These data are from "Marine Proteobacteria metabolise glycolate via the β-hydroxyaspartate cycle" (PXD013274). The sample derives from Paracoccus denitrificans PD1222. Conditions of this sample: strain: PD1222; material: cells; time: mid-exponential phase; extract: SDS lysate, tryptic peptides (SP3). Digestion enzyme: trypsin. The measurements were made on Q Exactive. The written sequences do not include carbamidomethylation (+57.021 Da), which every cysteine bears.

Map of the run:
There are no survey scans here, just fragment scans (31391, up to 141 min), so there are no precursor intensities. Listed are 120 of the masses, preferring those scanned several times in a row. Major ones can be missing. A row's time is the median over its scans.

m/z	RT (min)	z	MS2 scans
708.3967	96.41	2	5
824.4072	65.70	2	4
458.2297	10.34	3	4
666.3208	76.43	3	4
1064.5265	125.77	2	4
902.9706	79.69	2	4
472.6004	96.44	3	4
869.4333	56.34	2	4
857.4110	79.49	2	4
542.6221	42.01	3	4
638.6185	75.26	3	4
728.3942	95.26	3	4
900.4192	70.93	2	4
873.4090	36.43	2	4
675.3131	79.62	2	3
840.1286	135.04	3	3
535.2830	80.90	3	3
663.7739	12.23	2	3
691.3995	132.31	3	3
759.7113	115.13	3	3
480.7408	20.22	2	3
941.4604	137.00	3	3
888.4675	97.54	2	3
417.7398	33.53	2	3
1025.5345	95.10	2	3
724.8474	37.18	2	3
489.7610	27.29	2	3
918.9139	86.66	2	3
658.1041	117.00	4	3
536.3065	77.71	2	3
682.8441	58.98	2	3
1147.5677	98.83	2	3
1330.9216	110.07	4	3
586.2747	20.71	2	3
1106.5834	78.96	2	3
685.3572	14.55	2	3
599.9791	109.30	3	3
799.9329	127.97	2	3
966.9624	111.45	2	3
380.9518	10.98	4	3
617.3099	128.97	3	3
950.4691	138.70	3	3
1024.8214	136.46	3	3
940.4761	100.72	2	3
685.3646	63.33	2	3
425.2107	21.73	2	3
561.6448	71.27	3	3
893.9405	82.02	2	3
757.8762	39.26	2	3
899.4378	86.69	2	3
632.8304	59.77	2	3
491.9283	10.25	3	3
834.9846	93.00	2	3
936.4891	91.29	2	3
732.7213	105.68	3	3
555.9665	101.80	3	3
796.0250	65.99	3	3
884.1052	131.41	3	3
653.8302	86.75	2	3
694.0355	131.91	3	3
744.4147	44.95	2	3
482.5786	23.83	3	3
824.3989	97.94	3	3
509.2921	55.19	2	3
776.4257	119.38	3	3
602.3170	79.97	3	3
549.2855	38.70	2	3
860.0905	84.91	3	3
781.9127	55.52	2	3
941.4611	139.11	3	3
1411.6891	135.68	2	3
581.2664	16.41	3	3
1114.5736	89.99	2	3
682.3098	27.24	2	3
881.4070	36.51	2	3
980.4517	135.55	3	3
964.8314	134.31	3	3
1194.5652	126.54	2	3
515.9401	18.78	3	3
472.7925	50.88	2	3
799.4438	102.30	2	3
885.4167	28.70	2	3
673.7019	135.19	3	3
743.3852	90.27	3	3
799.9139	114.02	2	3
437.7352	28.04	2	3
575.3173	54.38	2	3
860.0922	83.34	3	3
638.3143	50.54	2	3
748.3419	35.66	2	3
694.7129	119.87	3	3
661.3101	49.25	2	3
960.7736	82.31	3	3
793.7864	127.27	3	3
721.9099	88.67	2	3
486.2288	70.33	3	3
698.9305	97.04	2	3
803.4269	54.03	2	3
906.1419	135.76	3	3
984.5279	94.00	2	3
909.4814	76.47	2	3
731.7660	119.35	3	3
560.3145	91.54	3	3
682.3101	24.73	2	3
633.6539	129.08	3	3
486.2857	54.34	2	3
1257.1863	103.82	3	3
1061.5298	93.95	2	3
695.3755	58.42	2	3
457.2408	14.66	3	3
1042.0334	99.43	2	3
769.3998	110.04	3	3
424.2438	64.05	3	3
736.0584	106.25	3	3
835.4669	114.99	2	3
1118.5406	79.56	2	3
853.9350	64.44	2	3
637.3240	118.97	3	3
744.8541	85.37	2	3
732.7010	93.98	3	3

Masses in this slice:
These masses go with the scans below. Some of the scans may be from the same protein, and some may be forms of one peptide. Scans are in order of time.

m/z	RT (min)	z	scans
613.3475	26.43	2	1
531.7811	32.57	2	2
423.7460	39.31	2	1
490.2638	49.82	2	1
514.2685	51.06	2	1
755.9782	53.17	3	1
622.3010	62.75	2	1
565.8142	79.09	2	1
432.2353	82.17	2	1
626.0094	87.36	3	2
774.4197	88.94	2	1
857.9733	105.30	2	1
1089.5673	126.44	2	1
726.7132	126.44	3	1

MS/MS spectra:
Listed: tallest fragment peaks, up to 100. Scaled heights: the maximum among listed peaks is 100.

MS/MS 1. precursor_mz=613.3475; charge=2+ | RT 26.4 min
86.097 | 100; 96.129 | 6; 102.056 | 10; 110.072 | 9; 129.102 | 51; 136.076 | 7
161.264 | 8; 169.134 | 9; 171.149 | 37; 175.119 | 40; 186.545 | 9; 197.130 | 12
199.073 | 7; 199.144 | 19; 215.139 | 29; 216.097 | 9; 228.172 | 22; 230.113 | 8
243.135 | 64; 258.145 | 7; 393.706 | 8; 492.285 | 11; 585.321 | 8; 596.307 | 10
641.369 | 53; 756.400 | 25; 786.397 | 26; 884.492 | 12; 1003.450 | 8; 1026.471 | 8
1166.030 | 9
Plausible peptides:
* IEVKDPNAIAR, near certain
From: Phenylacetate-coenzyme A ligase (Pden_4801, A1BBG8)
Annotation: 86.097 -> immonium L/I, 243.135 -> b2, 641.369 -> y6, 175.119 -> y1, 215.139 -> a2, 756.400 -> y7, 228.172 -> internal VK, 884.492 -> y8, 492.285 -> y9++, 102.056 -> immonium E, 585.321 -> b5

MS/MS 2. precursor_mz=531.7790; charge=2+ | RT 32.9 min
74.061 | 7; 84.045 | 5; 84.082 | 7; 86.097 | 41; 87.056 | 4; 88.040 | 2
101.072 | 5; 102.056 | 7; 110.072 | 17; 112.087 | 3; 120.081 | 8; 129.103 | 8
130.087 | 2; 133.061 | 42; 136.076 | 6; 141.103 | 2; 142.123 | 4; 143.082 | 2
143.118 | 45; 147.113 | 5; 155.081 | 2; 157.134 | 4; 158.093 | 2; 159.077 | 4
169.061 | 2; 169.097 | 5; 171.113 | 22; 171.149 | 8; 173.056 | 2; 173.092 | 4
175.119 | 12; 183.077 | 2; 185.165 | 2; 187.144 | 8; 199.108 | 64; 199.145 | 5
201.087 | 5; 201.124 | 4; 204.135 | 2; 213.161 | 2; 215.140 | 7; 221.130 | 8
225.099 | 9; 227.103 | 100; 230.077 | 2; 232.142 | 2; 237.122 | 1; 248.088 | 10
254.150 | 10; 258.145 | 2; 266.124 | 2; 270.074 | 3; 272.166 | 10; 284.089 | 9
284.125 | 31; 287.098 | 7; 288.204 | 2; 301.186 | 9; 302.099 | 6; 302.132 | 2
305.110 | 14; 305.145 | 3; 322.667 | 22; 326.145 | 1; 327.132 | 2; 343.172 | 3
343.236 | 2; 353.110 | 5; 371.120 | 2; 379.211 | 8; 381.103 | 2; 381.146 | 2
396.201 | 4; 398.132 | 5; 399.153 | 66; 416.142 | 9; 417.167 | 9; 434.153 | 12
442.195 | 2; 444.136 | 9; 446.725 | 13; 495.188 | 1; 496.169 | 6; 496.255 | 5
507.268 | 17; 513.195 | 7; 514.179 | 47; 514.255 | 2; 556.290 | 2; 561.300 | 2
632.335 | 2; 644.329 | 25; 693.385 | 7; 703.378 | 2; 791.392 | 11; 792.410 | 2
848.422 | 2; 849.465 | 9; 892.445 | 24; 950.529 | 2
Plausible peptides:
* AVTFHQFGR, near certain
From: Phosphodiester glycosidase domain-containing protein (Pden_2800, A1B5U0)
Annotation: 143.118 -> a2, 644.329 -> y5, 892.445 -> y7, 171.113 -> b2, 322.667 -> y5++, 507.268 -> y4, 110.072 -> immonium H, 446.725 -> y7++, 175.119 -> y1, 791.392 -> y6, 254.150 -> b3-H2O, 379.211 -> y3, 120.081 -> immonium F, 74.061 -> immonium T, 496.255 -> y8++, 101.072 -> immonium Q, 84.045 -> immonium Q-NH3, 396.201 -> y6++, 112.087 -> immonium R-NH3, 158.093 -> y1-NH3, 232.142 -> y2, 556.290 -> b5

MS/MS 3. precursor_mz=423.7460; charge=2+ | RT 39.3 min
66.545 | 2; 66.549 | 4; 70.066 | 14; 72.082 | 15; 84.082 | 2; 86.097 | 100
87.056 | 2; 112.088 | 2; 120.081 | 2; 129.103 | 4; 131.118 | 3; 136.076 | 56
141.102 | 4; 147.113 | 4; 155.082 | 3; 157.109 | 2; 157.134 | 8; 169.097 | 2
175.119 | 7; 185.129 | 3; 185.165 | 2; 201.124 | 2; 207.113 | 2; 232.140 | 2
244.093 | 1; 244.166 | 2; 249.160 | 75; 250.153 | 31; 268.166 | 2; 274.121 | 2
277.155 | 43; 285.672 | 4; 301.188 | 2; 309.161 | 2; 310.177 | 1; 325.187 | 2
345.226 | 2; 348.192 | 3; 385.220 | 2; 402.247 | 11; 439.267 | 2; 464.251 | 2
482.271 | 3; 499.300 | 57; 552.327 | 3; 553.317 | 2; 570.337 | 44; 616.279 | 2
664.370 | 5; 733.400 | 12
Plausible peptides:
* LYAPGLGR, near certain
From: Phosphodiester glycosidase domain-containing protein (Pden_2800, A1B5U0)
Annotation: 86.097 -> immonium L/I, 249.160 -> a2, 499.300 -> y5, 136.076 -> immonium Y, 570.337 -> y6, 277.155 -> b2, 250.153 -> y5++, 70.066 -> immonium P, 733.400 -> y7, 402.247 -> y4, 175.119 -> y1, 285.672 -> y6++, 141.102 -> internal AP-CO, 348.192 -> b3, 155.082 -> internal PG, 482.271 -> y5-NH3, 232.140 -> y2, 169.097 -> internal AP, 112.088 -> immonium R-NH3, 268.166 -> internal PGL, 157.109 -> y1-H2O, 385.220 -> y4-NH3, 325.187 -> internal PGLG, 345.226 -> y3

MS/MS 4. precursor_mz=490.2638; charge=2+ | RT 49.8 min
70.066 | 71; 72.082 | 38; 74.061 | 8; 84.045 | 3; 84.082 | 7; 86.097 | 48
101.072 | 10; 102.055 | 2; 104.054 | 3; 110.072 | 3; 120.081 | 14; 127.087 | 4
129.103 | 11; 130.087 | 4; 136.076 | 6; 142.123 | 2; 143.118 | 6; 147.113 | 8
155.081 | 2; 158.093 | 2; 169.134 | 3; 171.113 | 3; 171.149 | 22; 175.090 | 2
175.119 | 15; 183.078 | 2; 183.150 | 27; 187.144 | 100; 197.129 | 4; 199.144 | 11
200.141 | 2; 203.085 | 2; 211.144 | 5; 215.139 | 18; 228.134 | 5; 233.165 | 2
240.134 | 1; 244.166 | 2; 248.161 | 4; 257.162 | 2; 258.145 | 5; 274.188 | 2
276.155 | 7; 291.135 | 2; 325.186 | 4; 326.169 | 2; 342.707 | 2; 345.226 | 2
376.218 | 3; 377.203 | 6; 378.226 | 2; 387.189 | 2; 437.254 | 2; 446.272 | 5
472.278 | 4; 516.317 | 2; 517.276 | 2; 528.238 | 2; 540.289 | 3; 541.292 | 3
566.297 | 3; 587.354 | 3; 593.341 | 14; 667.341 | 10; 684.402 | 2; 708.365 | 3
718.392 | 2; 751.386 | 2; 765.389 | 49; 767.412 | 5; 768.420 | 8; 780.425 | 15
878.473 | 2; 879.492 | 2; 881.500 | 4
Plausible peptides:
* TLGDFTAVR, near certain
From: Phosphodiester glycosidase domain-containing protein (Pden_2800, A1B5U0)
Annotation: 187.144 -> a2, 765.389 -> y7, 86.097 -> immonium L/I, 72.082 -> immonium V, 215.139 -> b2, 175.119 -> y1, 593.341 -> y5, 120.081 -> immonium F, 74.061 -> a1, 143.118 -> internal LG-CO, 446.272 -> y4, 197.129 -> b2-H2O, 708.365 -> y6, 171.113 -> internal LG, 158.093 -> y1-NH3, 257.162 -> y2-NH3, 878.473 -> y8, 345.226 -> y3, 274.188 -> y2, 244.166 -> a3, 387.189 -> b4
Another precursor seems to contribute: VVITEYVR/2 at m/z 489.78, with 199.144 -> b2, 437.254 -> y3, 566.297 -> y4, 667.341 -> y5, 780.425 -> y6, 879.492 -> y7

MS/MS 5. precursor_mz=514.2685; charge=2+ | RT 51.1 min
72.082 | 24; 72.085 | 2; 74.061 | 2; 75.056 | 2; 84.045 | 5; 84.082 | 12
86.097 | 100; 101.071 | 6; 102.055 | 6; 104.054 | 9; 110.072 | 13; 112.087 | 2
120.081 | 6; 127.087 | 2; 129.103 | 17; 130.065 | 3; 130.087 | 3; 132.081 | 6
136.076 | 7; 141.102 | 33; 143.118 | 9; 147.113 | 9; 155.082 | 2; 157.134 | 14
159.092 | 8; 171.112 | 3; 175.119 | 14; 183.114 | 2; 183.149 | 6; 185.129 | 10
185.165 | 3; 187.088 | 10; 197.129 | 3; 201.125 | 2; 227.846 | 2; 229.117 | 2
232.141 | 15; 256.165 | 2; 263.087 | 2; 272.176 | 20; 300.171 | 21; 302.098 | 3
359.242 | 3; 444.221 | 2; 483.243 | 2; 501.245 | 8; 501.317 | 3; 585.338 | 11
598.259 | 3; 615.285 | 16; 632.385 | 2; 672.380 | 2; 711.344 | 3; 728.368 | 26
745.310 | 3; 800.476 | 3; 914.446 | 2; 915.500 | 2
Plausible peptides:
* LWLNGPDGR, near certain
From: Phosphodiester glycosidase domain-containing protein (Pden_2800, A1B5U0)
Annotation: 86.097 -> immonium L/I, 728.368 -> y7, 300.171 -> b2, 272.176 -> a2, 615.285 -> y6, 232.141 -> y2, 175.119 -> y1, 159.092 -> immonium W, 501.245 -> y5, 598.259 -> y6-NH3, 711.344 -> y7-NH3, 914.446 -> y8, 112.087 -> immonium R-NH3, 444.221 -> y4, 155.082 -> internal GP, 127.087 -> internal GP-CO

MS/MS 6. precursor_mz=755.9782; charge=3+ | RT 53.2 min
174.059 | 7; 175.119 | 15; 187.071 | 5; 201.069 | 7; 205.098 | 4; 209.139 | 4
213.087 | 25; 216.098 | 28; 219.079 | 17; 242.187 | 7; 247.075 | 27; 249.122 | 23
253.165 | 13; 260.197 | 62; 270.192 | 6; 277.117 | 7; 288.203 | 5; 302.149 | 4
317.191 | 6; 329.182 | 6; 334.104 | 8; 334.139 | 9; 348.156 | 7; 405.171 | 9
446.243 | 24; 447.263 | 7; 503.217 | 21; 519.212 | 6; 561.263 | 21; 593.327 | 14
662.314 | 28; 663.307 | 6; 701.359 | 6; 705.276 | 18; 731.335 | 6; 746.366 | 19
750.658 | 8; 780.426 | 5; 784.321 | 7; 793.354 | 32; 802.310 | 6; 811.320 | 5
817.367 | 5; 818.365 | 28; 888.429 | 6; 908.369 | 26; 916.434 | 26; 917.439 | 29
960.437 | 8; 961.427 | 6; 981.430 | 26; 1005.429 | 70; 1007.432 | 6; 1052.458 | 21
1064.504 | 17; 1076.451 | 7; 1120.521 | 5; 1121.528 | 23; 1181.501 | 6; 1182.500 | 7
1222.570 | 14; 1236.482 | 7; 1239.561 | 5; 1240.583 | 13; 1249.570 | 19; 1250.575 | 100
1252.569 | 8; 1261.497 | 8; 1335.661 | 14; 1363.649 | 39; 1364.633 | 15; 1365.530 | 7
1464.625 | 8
Plausible peptides:
* MDSMTVHVECAPDMTDEAAR, near certain
From: Phenylacetate-coenzyme A ligase (Pden_4801, A1BBG8)
Annotation: 1005.429 -> y9, 793.354 -> y7, 662.314 -> y6, 247.075 -> b2, 908.369 -> y8, 446.243 -> y4, 503.217 -> y9++, 561.263 -> y5, 219.079 -> a2, 175.119 -> y1, 1261.497 -> b11, 334.104 -> b3, 1464.625 -> y13, 1365.530 -> y12, 1076.451 -> y10, 784.321 -> b7-H2O, 1236.482 -> y11, 802.310 -> b7, 317.191 -> y3
Another precursor seems to contribute: IRDSEESVFGELK/2 at m/z 754.88, with 260.197 -> y2, 270.192 -> b2, 593.327 -> y5, 817.367 -> b7, 916.434 -> b8, 1120.521 -> b10, 1249.570 -> b11

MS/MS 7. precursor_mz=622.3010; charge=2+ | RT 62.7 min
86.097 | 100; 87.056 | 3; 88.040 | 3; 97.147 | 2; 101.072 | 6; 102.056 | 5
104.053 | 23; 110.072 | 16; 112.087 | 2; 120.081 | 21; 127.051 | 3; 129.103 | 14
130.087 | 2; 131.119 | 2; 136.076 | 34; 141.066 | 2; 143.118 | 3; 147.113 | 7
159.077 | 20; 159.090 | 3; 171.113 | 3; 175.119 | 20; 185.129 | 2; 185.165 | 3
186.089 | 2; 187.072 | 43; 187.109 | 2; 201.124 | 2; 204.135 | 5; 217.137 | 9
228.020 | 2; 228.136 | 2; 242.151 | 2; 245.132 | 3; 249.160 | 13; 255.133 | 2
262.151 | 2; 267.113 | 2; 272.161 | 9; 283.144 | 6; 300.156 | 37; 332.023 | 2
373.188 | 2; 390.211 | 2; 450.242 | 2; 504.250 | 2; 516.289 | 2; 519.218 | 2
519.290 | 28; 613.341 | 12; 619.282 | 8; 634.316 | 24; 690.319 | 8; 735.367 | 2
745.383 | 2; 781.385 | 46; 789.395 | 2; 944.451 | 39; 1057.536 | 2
Plausible peptides:
* DALYFDGSISR, near certain
From: Phosphodiester glycosidase domain-containing protein (Pden_2800, A1B5U0)
Annotation: 86.097 -> immonium L/I, 781.385 -> y7, 187.072 -> b2, 944.451 -> y8, 300.156 -> b3, 136.076 -> immonium Y, 519.290 -> y5, 634.316 -> y6, 120.081 -> immonium F, 159.077 -> a2, 175.119 -> y1, 272.161 -> a3, 88.040 -> a1, 262.151 -> y2, 201.124 -> internal SI, 1057.536 -> y9, 112.087 -> immonium R-NH3, 185.129 -> internal AL

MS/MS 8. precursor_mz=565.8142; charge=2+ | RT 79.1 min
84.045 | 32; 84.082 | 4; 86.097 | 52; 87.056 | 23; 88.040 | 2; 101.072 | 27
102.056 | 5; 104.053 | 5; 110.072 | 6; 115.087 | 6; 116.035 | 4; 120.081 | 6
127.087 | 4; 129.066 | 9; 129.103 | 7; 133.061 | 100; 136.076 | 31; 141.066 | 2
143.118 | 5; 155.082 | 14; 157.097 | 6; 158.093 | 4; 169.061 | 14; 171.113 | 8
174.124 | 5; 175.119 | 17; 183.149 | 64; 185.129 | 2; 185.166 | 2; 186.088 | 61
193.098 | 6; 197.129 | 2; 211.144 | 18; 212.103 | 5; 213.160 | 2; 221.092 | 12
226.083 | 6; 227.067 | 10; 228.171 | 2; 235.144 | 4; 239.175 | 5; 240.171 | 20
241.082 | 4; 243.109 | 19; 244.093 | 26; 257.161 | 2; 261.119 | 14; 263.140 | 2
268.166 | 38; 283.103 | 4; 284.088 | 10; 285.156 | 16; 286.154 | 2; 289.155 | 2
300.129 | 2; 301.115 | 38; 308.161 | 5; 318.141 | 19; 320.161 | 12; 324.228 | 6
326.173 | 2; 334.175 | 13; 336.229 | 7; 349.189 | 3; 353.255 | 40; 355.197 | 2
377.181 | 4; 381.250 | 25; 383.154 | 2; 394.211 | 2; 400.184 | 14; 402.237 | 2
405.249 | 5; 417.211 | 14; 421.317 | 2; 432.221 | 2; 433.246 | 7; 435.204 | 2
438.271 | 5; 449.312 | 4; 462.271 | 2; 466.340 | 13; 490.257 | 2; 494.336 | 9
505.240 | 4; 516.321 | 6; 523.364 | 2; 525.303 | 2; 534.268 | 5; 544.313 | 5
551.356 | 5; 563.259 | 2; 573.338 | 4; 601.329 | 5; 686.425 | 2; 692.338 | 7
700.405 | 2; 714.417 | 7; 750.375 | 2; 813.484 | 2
Plausible peptides:
* LGPIIGYVGQN, near certain
From: Phosphodiester glycosidase domain-containing protein (Pden_2800, A1B5U0)
Annotation: 133.061 -> y1, 86.097 -> immonium L/I, 353.255 -> a4, 268.166 -> b3, 301.115 -> y3-NH3, 84.045 -> immonium Q-NH3, 136.076 -> immonium Y, 101.072 -> immonium Q, 244.093 -> y2-NH3, 381.250 -> b4, 87.056 -> immonium N, 240.171 -> a3, 243.109 -> y2-H2O, 318.141 -> y3, 285.156 -> internal VGQ, 417.211 -> y4, 400.184 -> y4-NH3, 261.119 -> y2, 466.340 -> a5, 334.175 -> internal IGY, 320.161 -> internal GYV, 494.336 -> b5, 171.113 -> b2, 433.246 -> internal IGYV, 714.417 -> b7, 324.228 -> internal PII, 544.313 -> internal PIIGY, 143.118 -> a2, 551.356 -> b6, 377.181 -> internal GYVG, 116.035 -> y1-NH3, 686.425 -> a7, 750.375 -> y7, 523.364 -> a6, 813.484 -> b8, 300.129 -> y3-H2O

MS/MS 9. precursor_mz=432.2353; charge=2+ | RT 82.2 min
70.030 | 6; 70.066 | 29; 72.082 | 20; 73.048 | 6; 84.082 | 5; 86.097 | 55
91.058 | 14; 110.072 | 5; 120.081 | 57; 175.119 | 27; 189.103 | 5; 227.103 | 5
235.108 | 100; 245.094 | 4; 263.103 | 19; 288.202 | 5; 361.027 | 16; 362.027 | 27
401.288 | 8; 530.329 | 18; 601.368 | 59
Plausible peptides:
* FDEALIR, very likely
From: Lipid-A-disaccharide synthase (Pden_3909, A1B8Y1)
Annotation: 235.108 -> a2, 601.368 -> y5, 120.081 -> immonium F, 86.097 -> immonium L/I, 175.119 -> y1, 263.103 -> b2, 401.288 -> y3, 288.202 -> y2, 245.094 -> b2-H2O

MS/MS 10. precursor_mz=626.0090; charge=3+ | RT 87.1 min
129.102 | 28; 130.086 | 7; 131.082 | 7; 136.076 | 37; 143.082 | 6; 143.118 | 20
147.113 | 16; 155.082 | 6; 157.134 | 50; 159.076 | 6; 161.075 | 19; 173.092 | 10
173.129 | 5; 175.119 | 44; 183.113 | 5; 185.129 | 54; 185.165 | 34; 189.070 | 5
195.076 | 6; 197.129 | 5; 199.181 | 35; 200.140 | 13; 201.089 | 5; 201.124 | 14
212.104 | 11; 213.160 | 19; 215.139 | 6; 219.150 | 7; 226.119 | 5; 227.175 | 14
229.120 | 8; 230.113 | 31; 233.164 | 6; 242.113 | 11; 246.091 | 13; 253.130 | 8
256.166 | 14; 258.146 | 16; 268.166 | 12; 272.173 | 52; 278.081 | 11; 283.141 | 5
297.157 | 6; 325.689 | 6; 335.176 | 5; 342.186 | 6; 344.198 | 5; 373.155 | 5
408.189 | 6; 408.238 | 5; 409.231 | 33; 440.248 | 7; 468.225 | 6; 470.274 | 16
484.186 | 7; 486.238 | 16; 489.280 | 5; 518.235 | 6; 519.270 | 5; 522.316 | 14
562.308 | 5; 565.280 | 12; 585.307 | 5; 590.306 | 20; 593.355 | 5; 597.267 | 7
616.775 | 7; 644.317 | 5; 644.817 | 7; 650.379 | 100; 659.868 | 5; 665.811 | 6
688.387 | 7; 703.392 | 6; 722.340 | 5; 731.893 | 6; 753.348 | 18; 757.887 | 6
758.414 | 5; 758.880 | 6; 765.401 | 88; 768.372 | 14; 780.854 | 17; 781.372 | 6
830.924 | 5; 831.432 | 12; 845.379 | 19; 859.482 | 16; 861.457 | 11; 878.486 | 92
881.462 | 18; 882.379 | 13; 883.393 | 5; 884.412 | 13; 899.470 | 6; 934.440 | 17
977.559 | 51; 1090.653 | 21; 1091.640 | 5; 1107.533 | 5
Plausible peptides:
* LATQSGPMLVIDGALHPR, near certain
From: Phosphodiester glycosidase domain-containing protein (Pden_2800, A1B5U0)
Annotation: 650.379 -> y6, 878.486 -> y8, 765.401 -> y7, 185.129 -> b2, 272.173 -> y2, 977.559 -> y9, 157.134 -> a2, 175.119 -> y1, 185.165 -> internal LV-CO, 409.231 -> y3, 230.113 -> internal TQ, 1090.653 -> y10, 213.160 -> internal LV, 881.462 -> b9-H2O, 522.316 -> y4, 201.124 -> internal ID-CO, 768.372 -> b8-H2O, 268.166 -> b3-H2O, 242.113 -> internal SGP, 861.457 -> y8-NH3, 212.104 -> internal TQ-H2O, 173.092 -> internal AT, 229.120 -> internal ID, 688.387 -> y13++, 731.893 -> y14++, 899.470 -> b9, 342.186 -> internal PML, 325.689 -> y6++, 155.082 -> internal GP, 373.155 -> internal SGPM, 593.355 -> y5, 659.868 -> y12++, 489.280 -> y9++

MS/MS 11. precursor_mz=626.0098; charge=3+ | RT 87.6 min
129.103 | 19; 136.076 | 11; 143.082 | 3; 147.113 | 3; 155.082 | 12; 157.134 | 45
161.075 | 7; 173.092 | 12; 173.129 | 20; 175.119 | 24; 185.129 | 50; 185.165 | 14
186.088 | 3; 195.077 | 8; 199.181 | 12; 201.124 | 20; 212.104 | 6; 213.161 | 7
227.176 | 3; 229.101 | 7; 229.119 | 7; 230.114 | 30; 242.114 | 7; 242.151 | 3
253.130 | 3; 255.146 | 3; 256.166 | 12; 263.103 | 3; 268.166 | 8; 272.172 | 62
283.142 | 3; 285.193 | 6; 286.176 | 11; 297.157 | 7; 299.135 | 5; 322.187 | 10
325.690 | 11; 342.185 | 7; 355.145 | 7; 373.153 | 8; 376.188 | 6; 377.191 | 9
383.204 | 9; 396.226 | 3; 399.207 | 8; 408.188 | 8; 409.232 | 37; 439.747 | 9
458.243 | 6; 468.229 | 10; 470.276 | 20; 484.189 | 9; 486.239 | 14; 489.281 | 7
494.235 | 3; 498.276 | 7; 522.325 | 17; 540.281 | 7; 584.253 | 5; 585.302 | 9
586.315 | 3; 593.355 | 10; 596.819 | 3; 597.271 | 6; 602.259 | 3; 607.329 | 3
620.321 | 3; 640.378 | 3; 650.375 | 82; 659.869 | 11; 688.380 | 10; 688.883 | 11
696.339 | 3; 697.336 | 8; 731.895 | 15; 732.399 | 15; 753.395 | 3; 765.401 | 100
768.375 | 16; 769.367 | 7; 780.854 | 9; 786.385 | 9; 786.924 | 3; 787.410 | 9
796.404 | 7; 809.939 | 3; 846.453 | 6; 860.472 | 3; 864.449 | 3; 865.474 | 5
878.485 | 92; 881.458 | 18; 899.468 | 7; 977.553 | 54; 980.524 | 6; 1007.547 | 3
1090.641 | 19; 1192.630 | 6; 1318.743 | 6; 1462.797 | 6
The same precursor as scan 10. Shared peaks include that scan's y7, y8, y9, y9++, y10, y12++, y13++ and y14++.
Plausible peptides:
* LATQSGPMLVIDGALHPR, near certain
From: Phosphodiester glycosidase domain-containing protein (Pden_2800, A1B5U0)
Annotation: 765.401 -> y7, 878.485 -> y8, 650.375 -> y6, 272.172 -> y2, 977.553 -> y9, 185.129 -> b2, 157.134 -> a2, 409.232 -> y3, 230.114 -> internal TQ, 175.119 -> y1, 201.124 -> internal ID-CO, 1090.641 -> y10, 881.458 -> b9-H2O, 768.375 -> b8-H2O, 732.399 -> y14++ iso1, 731.895 -> y14++, 185.165 -> internal LV-CO, 155.082 -> internal GP, 173.092 -> internal AT, 659.869 -> y12++, 286.176 -> b3, 688.883 -> y13++ iso1, 325.690 -> y6++, 593.355 -> y5, 322.187 -> internal ALH, 688.380 -> y13++, 383.204 -> y7++, 439.747 -> y8++, 786.385 -> b8, 787.410 -> y15-NH3++, 373.153 -> internal SGPM, 399.207 -> internal GPML, 268.166 -> b3-H2O, 342.185 -> internal PML, 242.114 -> internal SGP, 229.119 -> internal ID, 489.281 -> y9++, 899.468 -> b9, 213.161 -> internal LV, 540.281 -> b6-H2O, 229.101 -> internal PM, 980.524 -> b10-H2O, 212.104 -> internal TQ-H2O, 846.453 -> y16++, 1462.797 -> y14, 1318.743 -> y12, 396.226 -> b4-H2O, 242.151 -> internal GAL, 255.146 -> y2-NH3, 860.472 -> y8-H2O, 786.924 -> y15-H2O++

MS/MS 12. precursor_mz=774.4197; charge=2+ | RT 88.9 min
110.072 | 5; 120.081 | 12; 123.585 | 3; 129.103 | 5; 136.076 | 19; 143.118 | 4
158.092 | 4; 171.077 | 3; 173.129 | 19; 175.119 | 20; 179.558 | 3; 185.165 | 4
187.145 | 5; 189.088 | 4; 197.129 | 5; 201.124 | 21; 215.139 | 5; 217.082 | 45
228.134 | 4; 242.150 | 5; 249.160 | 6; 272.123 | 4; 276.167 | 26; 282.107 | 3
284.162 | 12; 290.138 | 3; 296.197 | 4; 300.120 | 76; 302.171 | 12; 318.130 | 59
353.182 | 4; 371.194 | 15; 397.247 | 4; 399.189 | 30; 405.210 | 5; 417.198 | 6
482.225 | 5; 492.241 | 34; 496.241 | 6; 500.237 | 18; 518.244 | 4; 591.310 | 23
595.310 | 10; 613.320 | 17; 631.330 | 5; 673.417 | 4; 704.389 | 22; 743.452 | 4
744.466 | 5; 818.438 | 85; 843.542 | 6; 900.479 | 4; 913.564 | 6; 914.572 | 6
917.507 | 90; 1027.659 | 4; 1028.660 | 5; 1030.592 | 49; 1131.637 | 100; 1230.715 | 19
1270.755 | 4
Plausible peptides:
* TDTVTLVNLVSETR, near certain
From: Lipid-A-disaccharide synthase (Pden_3909, A1B8Y1)
Annotation: 1131.637 -> y10, 917.507 -> y8, 818.438 -> y7, 300.120 -> b3-H2O, 318.130 -> b3, 1030.592 -> y9, 217.082 -> b2, 492.241 -> y4, 399.189 -> b4-H2O, 276.167 -> y2, 591.310 -> y5, 704.389 -> y6, 201.124 -> internal TV, 175.119 -> y1, 173.129 -> internal TV-CO, 1230.715 -> y11, 500.237 -> b5-H2O, 613.320 -> b6-H2O, 284.162 -> internal TVT-H2O, 302.171 -> internal TVT, 417.198 -> b4, 631.330 -> b6, 405.210 -> y3, 215.139 -> internal TL, 187.145 -> internal TL-CO, 197.129 -> internal TL-H2O, 189.088 -> a2, 518.244 -> b5, 900.479 -> y8-NH3, 228.134 -> internal NL, 158.092 -> y1-NH3, 290.138 -> a3

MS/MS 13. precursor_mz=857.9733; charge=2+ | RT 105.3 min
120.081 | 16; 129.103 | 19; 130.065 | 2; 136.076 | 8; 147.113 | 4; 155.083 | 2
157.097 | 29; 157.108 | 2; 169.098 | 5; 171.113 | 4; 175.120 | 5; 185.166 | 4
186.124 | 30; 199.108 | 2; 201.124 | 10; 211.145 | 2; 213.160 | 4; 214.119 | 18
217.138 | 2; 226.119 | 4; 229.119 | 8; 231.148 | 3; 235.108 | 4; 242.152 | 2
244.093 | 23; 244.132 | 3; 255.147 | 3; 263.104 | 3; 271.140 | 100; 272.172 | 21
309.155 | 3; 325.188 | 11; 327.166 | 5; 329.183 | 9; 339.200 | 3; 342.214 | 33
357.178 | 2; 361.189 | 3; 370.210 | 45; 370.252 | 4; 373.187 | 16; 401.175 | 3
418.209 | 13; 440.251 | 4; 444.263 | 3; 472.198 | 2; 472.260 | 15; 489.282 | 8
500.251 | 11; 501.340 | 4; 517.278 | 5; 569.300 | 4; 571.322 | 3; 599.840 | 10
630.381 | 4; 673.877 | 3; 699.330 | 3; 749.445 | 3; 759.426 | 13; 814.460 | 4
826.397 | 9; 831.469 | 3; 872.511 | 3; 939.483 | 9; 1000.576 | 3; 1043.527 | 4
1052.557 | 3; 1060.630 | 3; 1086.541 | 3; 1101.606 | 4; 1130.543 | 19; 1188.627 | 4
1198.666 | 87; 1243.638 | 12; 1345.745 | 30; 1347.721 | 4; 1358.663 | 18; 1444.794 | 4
Plausible peptides:
* GVNVFPTQIEEQILK, near certain
From: Phenylacetate-coenzyme A ligase (Pden_4801, A1BBG8)
Annotation: 271.140 -> b3, 1198.666 -> y10, 370.210 -> b4, 342.214 -> a4, 1345.745 -> y11, 186.124 -> internal VN-CO, 157.097 -> b2, 129.103 -> a2, 214.119 -> internal VN, 120.081 -> immonium F, 759.426 -> y6, 500.251 -> b5-NH3, 599.840 -> y10++, 489.282 -> a5, 327.166 -> internal PTQ, 517.278 -> b5, 1444.794 -> y12, 1101.606 -> y9, 440.251 -> internal PTQI, 501.340 -> y4, 630.381 -> y5, 171.113 -> internal PT-CO, 147.113 -> y1, 361.189 -> internal NVF, 309.155 -> internal PTQ-H2O, 872.511 -> y7, 1000.576 -> y8, 199.108 -> internal PT, 242.152 -> internal QI

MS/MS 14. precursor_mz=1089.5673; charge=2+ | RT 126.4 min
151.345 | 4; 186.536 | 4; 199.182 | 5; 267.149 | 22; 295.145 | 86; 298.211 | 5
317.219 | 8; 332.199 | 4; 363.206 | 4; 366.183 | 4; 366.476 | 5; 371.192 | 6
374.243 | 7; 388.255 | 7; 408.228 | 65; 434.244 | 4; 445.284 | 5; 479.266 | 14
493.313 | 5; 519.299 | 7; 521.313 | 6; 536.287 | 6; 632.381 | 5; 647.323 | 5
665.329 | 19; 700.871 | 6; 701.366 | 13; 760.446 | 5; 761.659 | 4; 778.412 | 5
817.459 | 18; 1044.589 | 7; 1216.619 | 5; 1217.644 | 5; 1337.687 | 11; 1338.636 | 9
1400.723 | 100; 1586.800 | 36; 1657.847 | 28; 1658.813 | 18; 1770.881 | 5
Plausible peptides:
* FFLIAGEPSGDNLGGALMAGLK, near certain
From: Lipid-A-disaccharide synthase (Pden_3909, A1B8Y1)
Annotation: 1400.723 -> y15, 295.145 -> b2, 408.228 -> b3, 1586.800 -> y17, 1657.847 -> y18, 267.149 -> a2, 817.459 -> y9, 317.219 -> y3, 388.255 -> y4, 519.299 -> y5, 374.243 -> internal FLI, 1044.589 -> y11, 700.871 -> y15++, 371.192 -> internal IAGE, 521.313 -> b4, 632.381 -> y6, 760.446 -> y8, 1770.881 -> y19, 1216.619 -> y13, 298.211 -> internal LIA, 778.412 -> b7, 445.284 -> internal FLIA

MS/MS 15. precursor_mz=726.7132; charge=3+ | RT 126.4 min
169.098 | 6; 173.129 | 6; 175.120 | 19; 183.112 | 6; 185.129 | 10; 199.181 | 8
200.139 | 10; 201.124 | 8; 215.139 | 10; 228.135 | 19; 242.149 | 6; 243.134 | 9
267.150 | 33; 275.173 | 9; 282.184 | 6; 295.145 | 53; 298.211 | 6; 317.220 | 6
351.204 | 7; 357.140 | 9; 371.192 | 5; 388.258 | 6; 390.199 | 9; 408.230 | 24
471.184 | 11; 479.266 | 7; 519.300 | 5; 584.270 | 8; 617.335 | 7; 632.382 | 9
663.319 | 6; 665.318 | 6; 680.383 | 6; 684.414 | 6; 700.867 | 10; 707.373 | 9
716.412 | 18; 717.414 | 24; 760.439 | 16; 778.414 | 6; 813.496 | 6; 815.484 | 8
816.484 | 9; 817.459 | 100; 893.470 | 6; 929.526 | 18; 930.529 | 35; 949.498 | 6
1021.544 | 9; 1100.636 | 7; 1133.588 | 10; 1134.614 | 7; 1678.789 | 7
The same neutral mass as scan 14, in a different charge state and at about the same time. The peaks in common include scan 14's b7, y3, y4, y5, y6, y8, y9 and y15++.
Plausible peptides:
* FFLIAGEPSGDNLGGALMAGLK, very likely
From: Lipid-A-disaccharide synthase (Pden_3909, A1B8Y1)
Annotation: 817.459 -> y9, 295.145 -> b2, 267.150 -> a2, 408.230 -> b3, 228.135 -> internal NL, 760.439 -> y8, 471.184 -> internal PSGDN, 700.867 -> y15++, 200.139 -> internal NL-CO, 185.129 -> internal IA, 632.382 -> y6, 357.140 -> internal PSGD, 584.270 -> internal PSGDNL, 388.258 -> y4, 317.220 -> y3, 778.414 -> b7, 242.149 -> internal IAG, 371.192 -> internal IAGE, 519.300 -> y5

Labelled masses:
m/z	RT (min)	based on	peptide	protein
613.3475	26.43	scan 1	IEVKDPNAIAR	Phenylacetate-coenzyme A ligase (A1BBG8)
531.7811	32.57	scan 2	AVTFHQFGR	Phosphodiester glycosidase domain-containing protein (A1B5U0)
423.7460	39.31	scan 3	LYAPGLGR	Phosphodiester glycosidase domain-containing protein (A1B5U0)
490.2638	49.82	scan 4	TLGDFTAVR	Phosphodiester glycosidase domain-containing protein (A1B5U0)
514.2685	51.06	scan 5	LWLNGPDGR	Phosphodiester glycosidase domain-containing protein (A1B5U0)
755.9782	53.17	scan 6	MDSMTVHVECAPDMTDEAAR	Phenylacetate-coenzyme A ligase (A1BBG8)
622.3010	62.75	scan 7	DALYFDGSISR	Phosphodiester glycosidase domain-containing protein (A1B5U0)
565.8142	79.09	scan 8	LGPIIGYVGQN	Phosphodiester glycosidase domain-containing protein (A1B5U0)
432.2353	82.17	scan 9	FDEALIR	Lipid-A-disaccharide synthase (A1B8Y1)
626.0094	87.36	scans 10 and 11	LATQSGPMLVIDGALHPR	Phosphodiester glycosidase domain-containing protein (A1B5U0)
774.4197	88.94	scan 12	TDTVTLVNLVSETR	Lipid-A-disaccharide synthase (A1B8Y1)
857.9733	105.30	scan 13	GVNVFPTQIEEQILK	Phenylacetate-coenzyme A ligase (A1BBG8)
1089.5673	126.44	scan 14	FFLIAGEPSGDNLGGALMAGLK	Lipid-A-disaccharide synthase (A1B8Y1)
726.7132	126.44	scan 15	FFLIAGEPSGDNLGGALMAGLK	Lipid-A-disaccharide synthase (A1B8Y1)

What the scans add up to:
- Scans 1, 6 and 13: 3 peptides of Phenylacetate-coenzyme A ligase (Pden_4801, A1BBG8). These scans cover residues 339-353, 371-390 and 411-421 of its 436 residues.
- Scans 2, 3, 4, 5, 7, 8, 10 and 11: 7 peptides of Phosphodiester glycosidase domain-containing protein (Pden_2800, A1B5U0). These scans cover residues 53-70, 150-167, 198-206, 216-234 and 241-251 of its 251 residues.
- Scans 9, 12, 14 and 15: 3 peptides of Lipid-A-disaccharide synthase (Pden_3909, A1B8Y1). These scans cover residues 3-24, 209-215 and 305-318 of its 387 residues.